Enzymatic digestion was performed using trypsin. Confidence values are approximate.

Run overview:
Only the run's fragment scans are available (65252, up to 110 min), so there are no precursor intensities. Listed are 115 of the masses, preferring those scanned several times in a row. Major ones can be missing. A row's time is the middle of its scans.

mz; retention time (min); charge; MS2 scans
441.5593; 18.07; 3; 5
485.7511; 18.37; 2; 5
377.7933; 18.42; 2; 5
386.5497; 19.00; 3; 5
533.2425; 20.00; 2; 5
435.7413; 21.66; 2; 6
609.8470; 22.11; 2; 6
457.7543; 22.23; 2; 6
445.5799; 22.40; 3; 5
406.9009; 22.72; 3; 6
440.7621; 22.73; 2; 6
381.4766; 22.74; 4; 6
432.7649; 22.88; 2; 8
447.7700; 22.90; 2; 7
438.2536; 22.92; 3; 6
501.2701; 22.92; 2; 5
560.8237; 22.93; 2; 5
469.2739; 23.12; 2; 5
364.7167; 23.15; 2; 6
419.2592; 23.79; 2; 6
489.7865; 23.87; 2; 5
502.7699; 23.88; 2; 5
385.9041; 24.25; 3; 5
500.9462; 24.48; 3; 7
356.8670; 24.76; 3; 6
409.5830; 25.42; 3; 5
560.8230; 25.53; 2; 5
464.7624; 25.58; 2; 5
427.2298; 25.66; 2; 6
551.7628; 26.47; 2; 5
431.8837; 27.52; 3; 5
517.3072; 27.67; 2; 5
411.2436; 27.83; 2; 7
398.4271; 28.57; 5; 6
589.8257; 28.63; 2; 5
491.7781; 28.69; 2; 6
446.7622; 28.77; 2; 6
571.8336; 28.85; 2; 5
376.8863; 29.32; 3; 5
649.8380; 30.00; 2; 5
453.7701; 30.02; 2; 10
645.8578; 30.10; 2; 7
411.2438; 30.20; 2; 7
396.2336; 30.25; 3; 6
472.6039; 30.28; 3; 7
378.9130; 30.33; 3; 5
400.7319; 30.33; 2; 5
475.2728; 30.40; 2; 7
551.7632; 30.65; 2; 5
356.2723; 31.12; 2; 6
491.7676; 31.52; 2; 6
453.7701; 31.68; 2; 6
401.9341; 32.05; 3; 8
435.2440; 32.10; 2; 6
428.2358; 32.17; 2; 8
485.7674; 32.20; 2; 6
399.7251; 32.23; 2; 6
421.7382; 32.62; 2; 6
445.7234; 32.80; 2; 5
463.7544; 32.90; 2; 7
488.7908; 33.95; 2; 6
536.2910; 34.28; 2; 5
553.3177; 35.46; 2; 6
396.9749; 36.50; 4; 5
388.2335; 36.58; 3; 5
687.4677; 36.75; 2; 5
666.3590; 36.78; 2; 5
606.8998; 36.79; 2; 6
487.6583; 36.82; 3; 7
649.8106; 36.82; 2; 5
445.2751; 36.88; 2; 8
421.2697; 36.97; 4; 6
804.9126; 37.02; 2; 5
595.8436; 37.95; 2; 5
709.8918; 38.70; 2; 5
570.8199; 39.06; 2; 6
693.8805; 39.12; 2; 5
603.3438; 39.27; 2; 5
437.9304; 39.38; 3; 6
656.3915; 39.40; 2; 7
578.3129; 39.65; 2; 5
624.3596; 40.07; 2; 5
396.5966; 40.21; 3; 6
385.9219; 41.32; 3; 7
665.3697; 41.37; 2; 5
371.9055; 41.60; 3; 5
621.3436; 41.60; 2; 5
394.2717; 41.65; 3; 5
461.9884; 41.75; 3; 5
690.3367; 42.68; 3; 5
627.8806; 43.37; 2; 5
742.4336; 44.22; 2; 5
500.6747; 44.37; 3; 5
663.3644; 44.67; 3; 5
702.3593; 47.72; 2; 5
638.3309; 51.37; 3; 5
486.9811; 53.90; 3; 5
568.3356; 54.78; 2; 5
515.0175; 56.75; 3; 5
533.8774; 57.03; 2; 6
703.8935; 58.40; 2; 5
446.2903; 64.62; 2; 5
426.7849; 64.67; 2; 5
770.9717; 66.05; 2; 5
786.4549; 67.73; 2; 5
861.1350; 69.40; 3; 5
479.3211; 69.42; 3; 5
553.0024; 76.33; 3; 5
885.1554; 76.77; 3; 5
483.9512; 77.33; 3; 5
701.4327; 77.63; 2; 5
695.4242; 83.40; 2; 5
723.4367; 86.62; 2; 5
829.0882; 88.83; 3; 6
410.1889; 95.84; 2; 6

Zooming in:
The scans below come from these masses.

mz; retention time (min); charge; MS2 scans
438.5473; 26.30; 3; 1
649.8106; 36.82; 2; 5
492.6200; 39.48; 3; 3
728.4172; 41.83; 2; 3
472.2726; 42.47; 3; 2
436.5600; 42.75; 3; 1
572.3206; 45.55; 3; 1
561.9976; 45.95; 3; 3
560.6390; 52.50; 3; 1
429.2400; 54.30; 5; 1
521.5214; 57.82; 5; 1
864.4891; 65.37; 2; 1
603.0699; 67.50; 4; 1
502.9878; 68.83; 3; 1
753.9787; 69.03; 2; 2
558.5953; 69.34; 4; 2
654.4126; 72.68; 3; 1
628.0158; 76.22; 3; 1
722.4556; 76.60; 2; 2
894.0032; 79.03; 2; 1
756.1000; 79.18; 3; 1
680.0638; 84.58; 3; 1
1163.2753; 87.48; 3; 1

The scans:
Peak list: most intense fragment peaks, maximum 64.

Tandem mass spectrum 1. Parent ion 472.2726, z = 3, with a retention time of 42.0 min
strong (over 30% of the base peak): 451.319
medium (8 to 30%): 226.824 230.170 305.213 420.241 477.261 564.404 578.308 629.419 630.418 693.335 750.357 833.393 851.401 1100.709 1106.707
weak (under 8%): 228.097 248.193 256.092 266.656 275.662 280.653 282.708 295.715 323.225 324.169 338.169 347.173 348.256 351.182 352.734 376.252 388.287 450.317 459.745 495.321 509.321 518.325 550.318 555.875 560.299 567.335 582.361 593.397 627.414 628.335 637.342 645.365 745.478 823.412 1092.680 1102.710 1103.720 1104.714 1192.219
Match: (tmtpro)-N(deam)GTDGTIK(tmtpro) [confident, 99%]
Fragment annotation: y1 +K(tmtpro) = 451.319; y2 +I = 564.404; y2^2 = 282.708; b1 +(tmtpro)-N(deam) = 420.241; b2 +G = 477.261; b3 +T = 578.308; b4 +D = 693.335; b5 +G = 750.357; b6 +T = 851.401; y4-H2O^2 = 352.734; b3-H2O = 560.299; b6-H2O = 833.393; a3 = 550.318; a6 = 823.412; intact tag = 305.213

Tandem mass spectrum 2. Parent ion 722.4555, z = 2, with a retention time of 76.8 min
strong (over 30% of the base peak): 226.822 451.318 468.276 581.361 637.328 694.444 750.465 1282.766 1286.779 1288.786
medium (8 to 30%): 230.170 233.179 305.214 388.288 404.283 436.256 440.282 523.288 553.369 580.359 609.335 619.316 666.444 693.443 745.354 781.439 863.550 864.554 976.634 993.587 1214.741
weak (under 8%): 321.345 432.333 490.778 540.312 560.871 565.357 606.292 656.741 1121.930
Match: (tmtpro)-YLIGLEK(tmtpro) [confident, 99%]
Fragment annotation: y1 +K(tmtpro) = 451.318; y2 +E = 580.359; y3 +L = 693.443; y4 +G = 750.465; y5 +I = 863.550; y6 +L = 976.634; b1 +(tmtpro)-Y = 468.276; b2 +L = 581.361; b3 +I = 694.444; b5 +GL = 864.554; b6 +E = 993.587; a1 = 440.282; a2 = 553.369; a3 = 666.444; intact tag = 305.214

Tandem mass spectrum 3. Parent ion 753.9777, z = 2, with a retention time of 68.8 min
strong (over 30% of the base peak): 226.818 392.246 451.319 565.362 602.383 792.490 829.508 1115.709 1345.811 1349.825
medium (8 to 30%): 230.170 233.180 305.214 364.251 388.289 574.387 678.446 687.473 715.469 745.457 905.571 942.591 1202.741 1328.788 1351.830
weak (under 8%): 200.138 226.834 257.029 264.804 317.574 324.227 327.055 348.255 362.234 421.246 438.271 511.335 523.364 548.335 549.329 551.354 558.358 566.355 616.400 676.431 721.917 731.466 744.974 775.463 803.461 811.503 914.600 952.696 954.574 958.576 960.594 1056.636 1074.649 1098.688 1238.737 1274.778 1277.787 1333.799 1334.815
Match: (tmtpro)-SPLLNINK(tmtpro) [confident, 99%]
Fragment annotation: y1 +K(tmtpro) = 451.319; y2 +N = 565.362; y3 +I = 678.446; y4 +N = 792.490; y5 +L = 905.571; y7 +PL = 1115.709; y7^2 = 558.358; b1 +(tmtpro)-S = 392.246; b3 +PL = 602.383; b4 +L = 715.469; b5 +N = 829.508; b6 +I = 942.591; b7 +N = 1056.636; y2-NH3 = 548.335; y4-NH3 = 775.463; y7-NH3 = 1098.688; b5-H2O = 811.503; a1 = 364.251; a3 = 574.387; a4 = 687.473; a6 = 914.600; prec-H2O^2 = 744.974; int. PLL = 324.227; int. PLLN = 438.271; int. PLLNI = 551.354; intact tag = 305.214

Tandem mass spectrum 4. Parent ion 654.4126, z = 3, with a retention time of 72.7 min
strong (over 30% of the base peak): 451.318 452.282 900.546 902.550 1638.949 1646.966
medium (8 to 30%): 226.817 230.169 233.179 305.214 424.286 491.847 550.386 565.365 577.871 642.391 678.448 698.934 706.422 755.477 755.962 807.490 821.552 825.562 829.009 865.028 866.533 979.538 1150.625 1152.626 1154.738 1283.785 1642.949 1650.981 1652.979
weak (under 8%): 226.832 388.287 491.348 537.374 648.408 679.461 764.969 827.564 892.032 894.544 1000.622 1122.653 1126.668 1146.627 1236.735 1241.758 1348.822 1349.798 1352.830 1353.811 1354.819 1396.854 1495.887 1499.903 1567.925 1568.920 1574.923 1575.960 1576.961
Match: (tmtpro)-FLLEGDK(tmtpro)VK(tmtpro) [confident, 99%]
Fragment annotation: y1 +K(tmtpro) = 451.318; y2 +V = 550.386; y3^2 +K(tmtpro) = 491.847; y5 +GD = 1154.738; y5^2 = 577.871; y6 +E = 1283.785; y6^2 = 642.391; y7 +L = 1396.854; y7^2 = 698.934; y8^2 +L = 755.477; b1 +(tmtpro)-F = 452.282; b2 +L = 565.365; b3 +L = 678.448; b4 +E = 807.490; b6 +GD = 979.538; b7^2 +K(tmtpro) = 706.422; b8^2 +V = 755.962; a1 = 424.286; a2 = 537.374; prec-H2O^3 = 648.408; intact tag = 305.214

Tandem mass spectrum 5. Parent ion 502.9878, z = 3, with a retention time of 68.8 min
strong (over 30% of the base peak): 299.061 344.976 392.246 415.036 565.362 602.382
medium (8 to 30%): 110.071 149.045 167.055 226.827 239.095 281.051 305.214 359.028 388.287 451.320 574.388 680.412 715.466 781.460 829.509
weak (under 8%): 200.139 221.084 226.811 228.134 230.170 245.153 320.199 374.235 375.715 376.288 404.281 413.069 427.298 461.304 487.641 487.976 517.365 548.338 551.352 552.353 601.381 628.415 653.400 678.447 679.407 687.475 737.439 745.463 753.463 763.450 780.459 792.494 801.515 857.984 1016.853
Same neutral mass as scan 3, at another charge and at about the same time. Shared peaks include that scan's b1, b3, b4, b5, y1, y2, y3 and y4.
Match: (tmtpro)-SPLLNINK(tmtpro) [confident, 99%]
Fragment annotation: y1 +K(tmtpro) = 451.320; y2 +N = 565.362; y3 +I = 678.447; y4 +N = 792.494; b1 +(tmtpro)-S = 392.246; b3 +PL = 602.382; b4 +L = 715.466; b5 +N = 829.509; y2-NH3 = 548.338; a2 = 461.304; a3 = 574.388; a4 = 687.475; a5 = 801.515; int. PLLNI = 551.352; intact tag = 305.214

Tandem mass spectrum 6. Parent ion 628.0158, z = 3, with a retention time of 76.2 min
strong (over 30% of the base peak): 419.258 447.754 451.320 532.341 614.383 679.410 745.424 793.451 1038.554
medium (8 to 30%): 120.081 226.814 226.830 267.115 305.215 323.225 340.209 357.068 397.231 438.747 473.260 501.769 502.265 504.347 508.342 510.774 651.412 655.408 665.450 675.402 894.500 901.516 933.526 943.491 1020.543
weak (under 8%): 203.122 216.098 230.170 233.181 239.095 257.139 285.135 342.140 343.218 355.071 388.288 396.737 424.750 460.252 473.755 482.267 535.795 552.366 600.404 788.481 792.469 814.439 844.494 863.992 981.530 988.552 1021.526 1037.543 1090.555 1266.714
Match: (tmtpro)-NLFNTSGVMYK(tmtpro) [confident, 99%]
Fragment annotation: y1 +K(tmtpro) = 451.320; y2 +Y = 614.383; y3 +M = 745.424; y4 +V = 844.494; y5 +G = 901.516; y6 +S = 988.552; b1 +(tmtpro)-N = 419.258; b2 +L = 532.341; b3 +F = 679.410; b4 +N = 793.451; b5 +T = 894.500; b6 +S = 981.530; b7 +G = 1038.554; b7-H2O = 1020.543; b7-NH3 = 1021.526; a2 = 504.347; a3 = 651.412; int. NT = 216.098; imm(F) = 120.081; intact tag = 305.215

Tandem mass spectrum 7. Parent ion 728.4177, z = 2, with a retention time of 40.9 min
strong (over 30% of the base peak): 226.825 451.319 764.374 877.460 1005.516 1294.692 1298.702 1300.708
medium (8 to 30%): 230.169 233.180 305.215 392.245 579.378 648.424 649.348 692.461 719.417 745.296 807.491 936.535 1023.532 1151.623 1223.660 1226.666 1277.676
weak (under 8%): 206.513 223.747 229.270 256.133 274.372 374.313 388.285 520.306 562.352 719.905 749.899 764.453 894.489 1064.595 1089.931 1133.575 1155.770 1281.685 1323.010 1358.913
Match: (tmtpro)-SQEDLQK(tmtpro) [confident, 99%]
Fragment annotation: y1 +K(tmtpro) = 451.319; y2 +Q = 579.378; y3 +L = 692.461; y4 +D = 807.491; y5 +E = 936.535; y6 +Q = 1064.595; b1 +(tmtpro)-S = 392.245; b2 +Q = 520.306; b3 +E = 649.348; b4 +D = 764.374; b5 +L = 877.460; b6 +Q = 1005.516; y2-NH3 = 562.352; prec-H2O^2 = 719.417; prec-NH3^2 = 719.905; intact tag = 305.215

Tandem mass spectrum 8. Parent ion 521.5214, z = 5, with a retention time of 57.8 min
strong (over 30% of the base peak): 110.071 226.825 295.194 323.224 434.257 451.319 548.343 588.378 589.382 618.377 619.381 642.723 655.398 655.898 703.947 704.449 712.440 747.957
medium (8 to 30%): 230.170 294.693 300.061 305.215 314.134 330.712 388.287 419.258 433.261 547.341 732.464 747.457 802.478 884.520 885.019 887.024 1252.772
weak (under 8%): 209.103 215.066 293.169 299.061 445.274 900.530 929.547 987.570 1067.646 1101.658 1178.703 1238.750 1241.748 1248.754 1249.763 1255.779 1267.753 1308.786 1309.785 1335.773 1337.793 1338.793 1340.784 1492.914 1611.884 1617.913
Match: no confident match

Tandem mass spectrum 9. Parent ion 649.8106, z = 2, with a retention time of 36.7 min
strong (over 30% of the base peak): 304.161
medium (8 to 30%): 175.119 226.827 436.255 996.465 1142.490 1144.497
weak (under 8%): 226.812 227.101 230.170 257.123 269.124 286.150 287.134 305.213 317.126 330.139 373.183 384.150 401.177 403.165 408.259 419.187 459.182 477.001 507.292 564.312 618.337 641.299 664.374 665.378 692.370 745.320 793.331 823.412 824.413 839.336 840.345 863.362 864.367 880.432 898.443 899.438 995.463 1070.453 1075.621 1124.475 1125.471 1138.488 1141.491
Match: (tmtpro)-MAGQMGN(deam)ER [confident, 99%]
Fragment annotation: y1 +R = 175.119; y2 +E = 304.161; y3 +N(deam) = 419.187; y8 = 863.362; b1 +(tmtpro)-M = 436.255; b2 +A = 507.292; b3 +G = 564.312; b4 +Q = 692.370; b5 +M = 823.412; b6 +G = 880.432; b7 +N(deam) = 995.463; y2-H2O = 286.150; y2-NH3 = 287.134; y3-H2O = 401.177; y4-NH3 = 459.182; a1 = 408.259; a4 = 664.374; prec-NH3^2 = 641.299; int. AGQ = 257.123; int. GQM = 317.126; intact tag = 305.213

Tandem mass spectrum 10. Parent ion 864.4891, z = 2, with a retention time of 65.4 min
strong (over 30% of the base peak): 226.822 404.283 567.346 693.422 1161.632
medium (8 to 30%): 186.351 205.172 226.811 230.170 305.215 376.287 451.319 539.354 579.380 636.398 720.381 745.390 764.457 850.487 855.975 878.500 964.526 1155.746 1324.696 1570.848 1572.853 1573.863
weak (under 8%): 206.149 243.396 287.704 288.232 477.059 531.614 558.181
Match: (tmtpro)-VYPWNAGGQK(tmtpro) [confident, 99%]
Fragment annotation: y1 +K(tmtpro) = 451.319; y2 +Q = 579.380; y3 +G = 636.398; y4 +G = 693.422; y5 +A = 764.457; y6 +N = 878.500; y8 +PW = 1161.632; y9 +Y = 1324.696; b1 +(tmtpro)-V = 404.283; b2 +Y = 567.346; b5 +PWN = 964.526; a1 = 376.287; a2 = 539.354; prec-NH3^2 = 855.975; intact tag = 305.215

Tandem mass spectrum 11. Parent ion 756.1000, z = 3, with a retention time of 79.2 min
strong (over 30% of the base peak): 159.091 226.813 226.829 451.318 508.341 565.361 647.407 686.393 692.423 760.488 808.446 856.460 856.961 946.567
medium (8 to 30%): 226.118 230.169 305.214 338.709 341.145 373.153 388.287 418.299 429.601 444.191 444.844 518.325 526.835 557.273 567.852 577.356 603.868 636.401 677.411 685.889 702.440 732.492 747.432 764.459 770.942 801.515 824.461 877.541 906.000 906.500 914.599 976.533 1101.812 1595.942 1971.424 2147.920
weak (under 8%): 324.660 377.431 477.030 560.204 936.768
Match: (tmtpro)-ITQIWPQM(ox)ALQQGK(tmtpro) [confident, 99%]
Fragment annotation: y1 +K(tmtpro) = 451.318; y2 +G = 508.341; y3 +Q = 636.401; y4 +Q = 764.459; y5 +L = 877.541; b1 +(tmtpro)-I = 418.299; b3 +TQ = 647.407; b4 +I = 760.488; b5 +W = 946.567; y4-NH3 = 747.432; a4 = 732.492; int. PQM(ox) = 373.153; int. PQM(ox)A = 444.191; int. PQM(ox)AL = 557.273; imm(W) = 159.091; intact tag = 305.214
Apparently also in the isolation window: (tmtpro)-AAAIAVIHTAM(ox)PAGDVWTIDQNK(tmtpro)/4 at m/z 755.16, with b3 = 518.325; y2 = 565.361; b6 = 801.515; y4 = 808.446; b7 = 914.599

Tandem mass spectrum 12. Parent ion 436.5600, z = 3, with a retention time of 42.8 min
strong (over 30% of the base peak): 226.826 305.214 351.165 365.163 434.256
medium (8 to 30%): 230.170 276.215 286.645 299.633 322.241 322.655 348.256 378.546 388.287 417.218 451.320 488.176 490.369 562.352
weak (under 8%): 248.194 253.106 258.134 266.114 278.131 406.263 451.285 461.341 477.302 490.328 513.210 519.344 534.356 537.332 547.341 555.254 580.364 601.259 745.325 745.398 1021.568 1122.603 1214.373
Match: unidentified

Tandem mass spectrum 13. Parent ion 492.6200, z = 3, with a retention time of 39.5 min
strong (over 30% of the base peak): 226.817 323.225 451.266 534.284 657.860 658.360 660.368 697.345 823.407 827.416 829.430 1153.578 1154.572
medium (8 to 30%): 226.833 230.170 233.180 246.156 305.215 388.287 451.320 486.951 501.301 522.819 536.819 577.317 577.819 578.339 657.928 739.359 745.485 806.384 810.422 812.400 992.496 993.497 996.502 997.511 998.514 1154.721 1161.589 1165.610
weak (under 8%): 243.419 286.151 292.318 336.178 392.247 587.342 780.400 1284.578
Match: no confident match

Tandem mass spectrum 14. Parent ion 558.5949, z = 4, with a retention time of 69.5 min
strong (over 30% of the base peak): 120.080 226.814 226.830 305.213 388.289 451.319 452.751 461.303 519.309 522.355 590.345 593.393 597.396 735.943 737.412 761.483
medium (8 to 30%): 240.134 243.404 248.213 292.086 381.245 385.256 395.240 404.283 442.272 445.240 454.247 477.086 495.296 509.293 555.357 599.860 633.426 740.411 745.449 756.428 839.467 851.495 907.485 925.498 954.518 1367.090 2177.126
Match: (tmtpro)-VDAFTSIK(tmtpro)PAAAK(tmtpro) [confident, 99%]
Fragment annotation: y1 +K(tmtpro) = 451.319; y2 +A = 522.355; y3 +A = 593.393; y5 +PA = 761.483; y5^2 = 381.245; y6^2 +K(tmtpro) = 597.396; b1 +(tmtpro)-V = 404.283; b2 +D = 519.309; b3 +A = 590.345; b4 +F = 737.412; b6 +TS = 925.498; b8^2 +IK(tmtpro) = 735.943; b6-H2O = 907.485; int. PAA = 240.134; int. SIK(tmtpro) = 633.426; imm(F) = 120.080; intact tag = 305.213

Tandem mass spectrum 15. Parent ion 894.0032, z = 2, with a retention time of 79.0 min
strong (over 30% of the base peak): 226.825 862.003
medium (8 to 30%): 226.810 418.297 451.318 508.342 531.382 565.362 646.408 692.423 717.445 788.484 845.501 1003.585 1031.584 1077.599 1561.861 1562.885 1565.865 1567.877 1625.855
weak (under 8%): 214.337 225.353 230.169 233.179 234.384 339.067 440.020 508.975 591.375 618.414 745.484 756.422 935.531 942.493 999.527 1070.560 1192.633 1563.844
Match: (tmtpro)-LLDAAGWTM(ox)GK(tmtpro) [confident, 99%]
Fragment annotation: y1 +K(tmtpro) = 451.318; y2 +G = 508.342; y4 +TM(ox) = 756.422; y5 +W = 942.493; y6 +G = 999.527; y7 +A = 1070.560; b1 +(tmtpro)-L = 418.297; b2 +L = 531.382; b3 +D = 646.408; b4 +A = 717.445; b5 +A = 788.484; b6 +G = 845.501; b7 +W = 1031.584; y3-CH4SO = 591.375; y4-CH4SO = 692.423; y6-CH4SO = 935.531; y8-CH4SO = 1077.599; y9-CH4SO = 1192.633; a3 = 618.414; a7 = 1003.585; prec-CH4SO^2 = 862.003

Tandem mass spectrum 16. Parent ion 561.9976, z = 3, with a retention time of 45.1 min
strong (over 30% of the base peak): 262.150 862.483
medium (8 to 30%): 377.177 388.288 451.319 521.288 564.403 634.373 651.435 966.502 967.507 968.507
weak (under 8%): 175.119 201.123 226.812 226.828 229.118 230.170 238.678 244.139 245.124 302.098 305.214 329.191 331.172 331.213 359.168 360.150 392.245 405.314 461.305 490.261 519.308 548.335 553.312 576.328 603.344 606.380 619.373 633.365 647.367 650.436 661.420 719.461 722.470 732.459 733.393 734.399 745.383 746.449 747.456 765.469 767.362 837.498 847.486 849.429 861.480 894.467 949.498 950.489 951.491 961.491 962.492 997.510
Match: LDK(tmtpro)ADDASLK(tmtpro) [fairly confident, 90%]
Fragment annotation: y1 +K(tmtpro) = 451.319; y2 +L = 564.403; y3 +S = 651.435; y4 +A = 722.470; y5 +D = 837.498; b2 +LD = 229.118; b3 +K(tmtpro) = 661.420; b3^2 = 331.213; b4 +A = 732.459; b5 +D = 847.486; a2 = 201.123; intact tag = 305.214

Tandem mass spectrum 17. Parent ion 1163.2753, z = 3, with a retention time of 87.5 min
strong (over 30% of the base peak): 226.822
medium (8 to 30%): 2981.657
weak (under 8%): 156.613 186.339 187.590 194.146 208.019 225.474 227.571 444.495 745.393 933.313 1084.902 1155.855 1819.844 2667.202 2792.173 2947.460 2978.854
Match: unidentified

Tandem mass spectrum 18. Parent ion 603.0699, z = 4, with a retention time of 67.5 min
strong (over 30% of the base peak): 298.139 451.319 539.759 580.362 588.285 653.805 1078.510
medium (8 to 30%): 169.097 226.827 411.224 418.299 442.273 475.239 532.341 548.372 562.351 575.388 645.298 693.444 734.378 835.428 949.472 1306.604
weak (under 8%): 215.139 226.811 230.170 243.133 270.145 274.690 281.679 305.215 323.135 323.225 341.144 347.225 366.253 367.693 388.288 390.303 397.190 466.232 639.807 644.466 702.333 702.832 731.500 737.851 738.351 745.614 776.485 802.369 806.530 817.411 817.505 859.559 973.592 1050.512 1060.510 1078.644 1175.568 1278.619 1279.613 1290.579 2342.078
Match: (tmtpro)-HYETNEPMPAELIEK(tmtpro) [confident, 99%]
Fragment annotation: y1 +K(tmtpro) = 451.319; y2 +E = 580.362; y3 +I = 693.444; y3^2 = 347.225; y4 +L = 806.530; b1 +(tmtpro)-H = 442.273; b3 +YE = 734.378; b3^2 = 367.693; b4 +T = 835.428; b5 +N = 949.472; b5^2 = 475.239; b6 +E = 1078.510; b6^2 = 539.759; b7 +P = 1175.568; b7^2 = 588.285; b8 +M = 1306.604; b8^2 = 653.805; b9^2 +P = 702.333; b10^2 +A = 737.851; b11^2 +E = 802.369; y2-H2O = 562.351; y2-H2O^2 = 281.679; b4-H2O = 817.411; b5-H2O^2 = 466.232; b6-H2O = 1060.510; b8-NH3^2 = 645.298; a6 = 1050.512; int. PA = 169.097; int. EL-CO = 215.139; int. EL = 243.133; int. PAE = 298.139; int. NEP-H2O = 323.135; int. NEP = 341.144; int. PMPA = 397.190; int. PAEL = 411.224; intact tag = 305.215; b9^2 isotope = 702.832; b10^2 isotope = 738.351

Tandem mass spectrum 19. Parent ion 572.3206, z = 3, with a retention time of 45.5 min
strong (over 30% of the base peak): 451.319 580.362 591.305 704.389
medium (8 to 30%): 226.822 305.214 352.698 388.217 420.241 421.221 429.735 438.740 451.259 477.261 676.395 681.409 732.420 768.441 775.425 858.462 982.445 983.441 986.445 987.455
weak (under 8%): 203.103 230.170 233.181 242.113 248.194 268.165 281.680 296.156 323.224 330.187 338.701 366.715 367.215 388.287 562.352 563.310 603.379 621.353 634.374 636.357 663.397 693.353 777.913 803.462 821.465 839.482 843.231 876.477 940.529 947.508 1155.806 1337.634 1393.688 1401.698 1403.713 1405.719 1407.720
Match: (tmtpro)-N(deam)GNLATASTEK(tmtpro) [confident, 99%]
Fragment annotation: y1 +K(tmtpro) = 451.319; y2 +E = 580.362; y3 +T = 681.409; y4 +S = 768.441; y5 +A = 839.482; y6 +T = 940.529; b1 +(tmtpro)-N(deam) = 420.241; b2 +G = 477.261; b3 +N = 591.305; b4 +L = 704.389; b5 +A = 775.425; b6 +T = 876.477; b7 +A = 947.508; y2-H2O = 562.352; y2-H2O^2 = 281.680; y3-H2O = 663.397; y5-H2O = 821.465; b6-H2O = 858.462; a3 = 563.310; a4 = 676.395; intact tag = 305.214

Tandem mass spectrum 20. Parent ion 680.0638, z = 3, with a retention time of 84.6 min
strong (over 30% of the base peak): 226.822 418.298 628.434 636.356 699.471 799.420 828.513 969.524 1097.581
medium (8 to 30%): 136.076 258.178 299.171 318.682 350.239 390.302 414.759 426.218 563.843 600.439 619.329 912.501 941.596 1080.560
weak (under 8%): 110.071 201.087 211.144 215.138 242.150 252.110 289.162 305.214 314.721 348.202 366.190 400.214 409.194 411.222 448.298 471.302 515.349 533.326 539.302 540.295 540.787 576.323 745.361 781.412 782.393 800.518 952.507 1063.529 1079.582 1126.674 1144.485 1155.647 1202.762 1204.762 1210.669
Match: (tmtpro)-LPLAEIQGLYPIHNR [confident, 99%]
Fragment annotation: y2 +NR = 289.162; y3 +H = 426.218; y4 +I = 539.302; y5 +P = 636.356; y5^2 = 318.682; y6 +Y = 799.420; y6^2 = 400.214; y7 +L = 912.501; y8 +G = 969.524; y9 +Q = 1097.581; y10 +I = 1210.669; b1 +(tmtpro)-L = 418.298; b2 +P = 515.349; b3 +L = 628.434; b4 +A = 699.471; b5 +E = 828.513; b6 +I = 941.596; b8 +QG = 1126.674; y3-NH3 = 409.194; y5-NH3 = 619.329; y6-NH3 = 782.393; y8-NH3 = 952.507; y9-NH3 = 1080.560; y9-NH3^2 = 540.787; a1 = 390.302; a3 = 600.439; a5 = 800.518; int. AE = 201.087; int. PL = 211.144; int. IQ = 242.150; int. HN = 252.110; int. IQG = 299.171; int. PIH = 348.202; int. PLAE = 411.222; imm(H) = 110.071; imm(Y) = 136.076; intact tag = 305.214

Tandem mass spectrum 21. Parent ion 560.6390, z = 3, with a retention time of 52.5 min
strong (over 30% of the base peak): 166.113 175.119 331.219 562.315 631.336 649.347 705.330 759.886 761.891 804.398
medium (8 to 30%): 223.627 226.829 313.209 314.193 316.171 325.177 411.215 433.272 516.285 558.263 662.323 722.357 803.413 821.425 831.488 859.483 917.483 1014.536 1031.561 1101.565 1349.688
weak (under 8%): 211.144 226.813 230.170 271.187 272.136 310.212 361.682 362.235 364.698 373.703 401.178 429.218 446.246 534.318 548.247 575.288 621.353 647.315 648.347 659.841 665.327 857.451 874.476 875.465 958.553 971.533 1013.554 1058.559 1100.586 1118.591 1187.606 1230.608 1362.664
Match: (tmtpro)-GAESPIVFEDRR [confident, 99%]
Fragment annotation: y1 +R = 175.119; y2 +R = 331.219; y2^2 = 166.113; y3 +D = 446.246; y3^2 = 223.627; y4 +E = 575.288; y5 +F = 722.357; y5^2 = 361.682; y6 +V = 821.425; y6^2 = 411.215; y8 +PI = 1031.561; y8^2 = 516.285; y9 +S = 1118.591; y11^2 +AE = 659.841; b1 +(tmtpro)-G = 362.235; b2 +A = 433.272; b3 +E = 562.315; b4 +S = 649.347; b6 +PI = 859.483; b7 +V = 958.553; b10 +FED = 1349.688; y2-H2O = 313.209; y2-NH3 = 314.193; y3-NH3 = 429.218; y4-NH3 = 558.263; y5-NH3 = 705.330; y6-H2O = 803.413; y6-NH3 = 804.398; y7-NH3 = 917.483; y8-H2O = 1013.554; y8-NH3 = 1014.536; y9-H2O = 1100.586; y9-NH3 = 1101.565; y10-NH3 = 1230.608; b4-H2O = 631.336; a3 = 534.318; a4 = 621.353; a6 = 831.488; int. PI = 211.144; int. DR = 272.136; int. PIV = 310.212; int. EDR = 401.178; int. FEDR = 548.247

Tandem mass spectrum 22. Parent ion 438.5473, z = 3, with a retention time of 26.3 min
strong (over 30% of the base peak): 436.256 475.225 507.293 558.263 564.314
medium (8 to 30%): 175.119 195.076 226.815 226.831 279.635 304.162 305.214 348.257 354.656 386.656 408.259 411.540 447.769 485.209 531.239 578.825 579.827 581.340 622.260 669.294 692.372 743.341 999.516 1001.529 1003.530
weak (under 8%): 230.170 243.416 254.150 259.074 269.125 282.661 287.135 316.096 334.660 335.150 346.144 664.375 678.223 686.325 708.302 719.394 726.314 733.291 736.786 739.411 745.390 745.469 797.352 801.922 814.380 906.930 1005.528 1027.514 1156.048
Against scan 9, this peptide measures about 15.01 Da heavier. The peaks in common include that scan's b1, b2, b3, b4, y1 and y2.
Match: (tmtpro)-MAGQM(ox)GNER [confident, 99%]
Fragment annotation: y1 +R = 175.119; y2 +E = 304.162; y4 +GN = 475.225; y5 +M(ox) = 622.260; b1 +(tmtpro)-M = 436.256; b2 +A = 507.293; b3 +G = 564.314; b4 +Q = 692.372; y2-NH3 = 287.135; y5-CH4SO = 558.263; y6-CH4SO = 686.325; y6-NH3 = 733.291; y7-CH4SO = 743.341; y8-CH4SO = 814.380; a1 = 408.259; a4 = 664.375; intact tag = 305.214

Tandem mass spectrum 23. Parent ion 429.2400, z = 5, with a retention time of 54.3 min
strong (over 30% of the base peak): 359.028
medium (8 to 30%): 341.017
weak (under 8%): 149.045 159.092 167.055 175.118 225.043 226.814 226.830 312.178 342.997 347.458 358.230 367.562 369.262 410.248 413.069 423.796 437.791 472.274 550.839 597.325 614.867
Match: (tmtpro)-K(tmtpro)HPEQWMWVHR [confident, 99%]
Fragment annotation: y1 +R = 175.118; y2 +H = 312.178; y4 +WV = 597.325; b1^2 +(tmtpro)-K(tmtpro) = 369.262; b2^2 +H = 437.791; b4^2 +PE = 550.839; b4^3 = 367.562; b5^2 +Q = 614.867; b5^3 = 410.248; b6^3 +W = 472.274; imm(W) = 159.092

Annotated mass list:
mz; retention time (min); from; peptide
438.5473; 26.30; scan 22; (tmtpro)-MAGQM(ox)GNER
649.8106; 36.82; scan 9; (tmtpro)-MAGQMGN(deam)ER
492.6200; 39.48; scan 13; unknown
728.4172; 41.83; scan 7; (tmtpro)-SQEDLQK(tmtpro)
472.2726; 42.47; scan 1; (tmtpro)-N(deam)GTDGTIK(tmtpro)
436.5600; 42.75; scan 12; unknown
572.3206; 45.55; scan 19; (tmtpro)-N(deam)GNLATASTEK(tmtpro)
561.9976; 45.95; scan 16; LDK(tmtpro)ADDASLK(tmtpro)
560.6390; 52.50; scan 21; (tmtpro)-GAESPIVFEDRR
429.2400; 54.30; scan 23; (tmtpro)-K(tmtpro)HPEQWMWVHR
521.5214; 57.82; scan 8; unknown
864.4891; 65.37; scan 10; (tmtpro)-VYPWNAGGQK(tmtpro)
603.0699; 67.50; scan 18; (tmtpro)-HYETNEPMPAELIEK(tmtpro)
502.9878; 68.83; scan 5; (tmtpro)-SPLLNINK(tmtpro)
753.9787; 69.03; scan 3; (tmtpro)-SPLLNINK(tmtpro)
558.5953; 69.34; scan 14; (tmtpro)-VDAFTSIK(tmtpro)PAAAK(tmtpro)
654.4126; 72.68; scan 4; (tmtpro)-FLLEGDK(tmtpro)VK(tmtpro)
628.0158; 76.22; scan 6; (tmtpro)-NLFNTSGVMYK(tmtpro)
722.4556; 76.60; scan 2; (tmtpro)-YLIGLEK(tmtpro)
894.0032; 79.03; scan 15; (tmtpro)-LLDAAGWTM(ox)GK(tmtpro)
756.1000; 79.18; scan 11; (tmtpro)-ITQIWPQM(ox)ALQQGK(tmtpro)
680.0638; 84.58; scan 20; (tmtpro)-LPLAEIQGLYPIHNR
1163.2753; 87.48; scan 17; unknown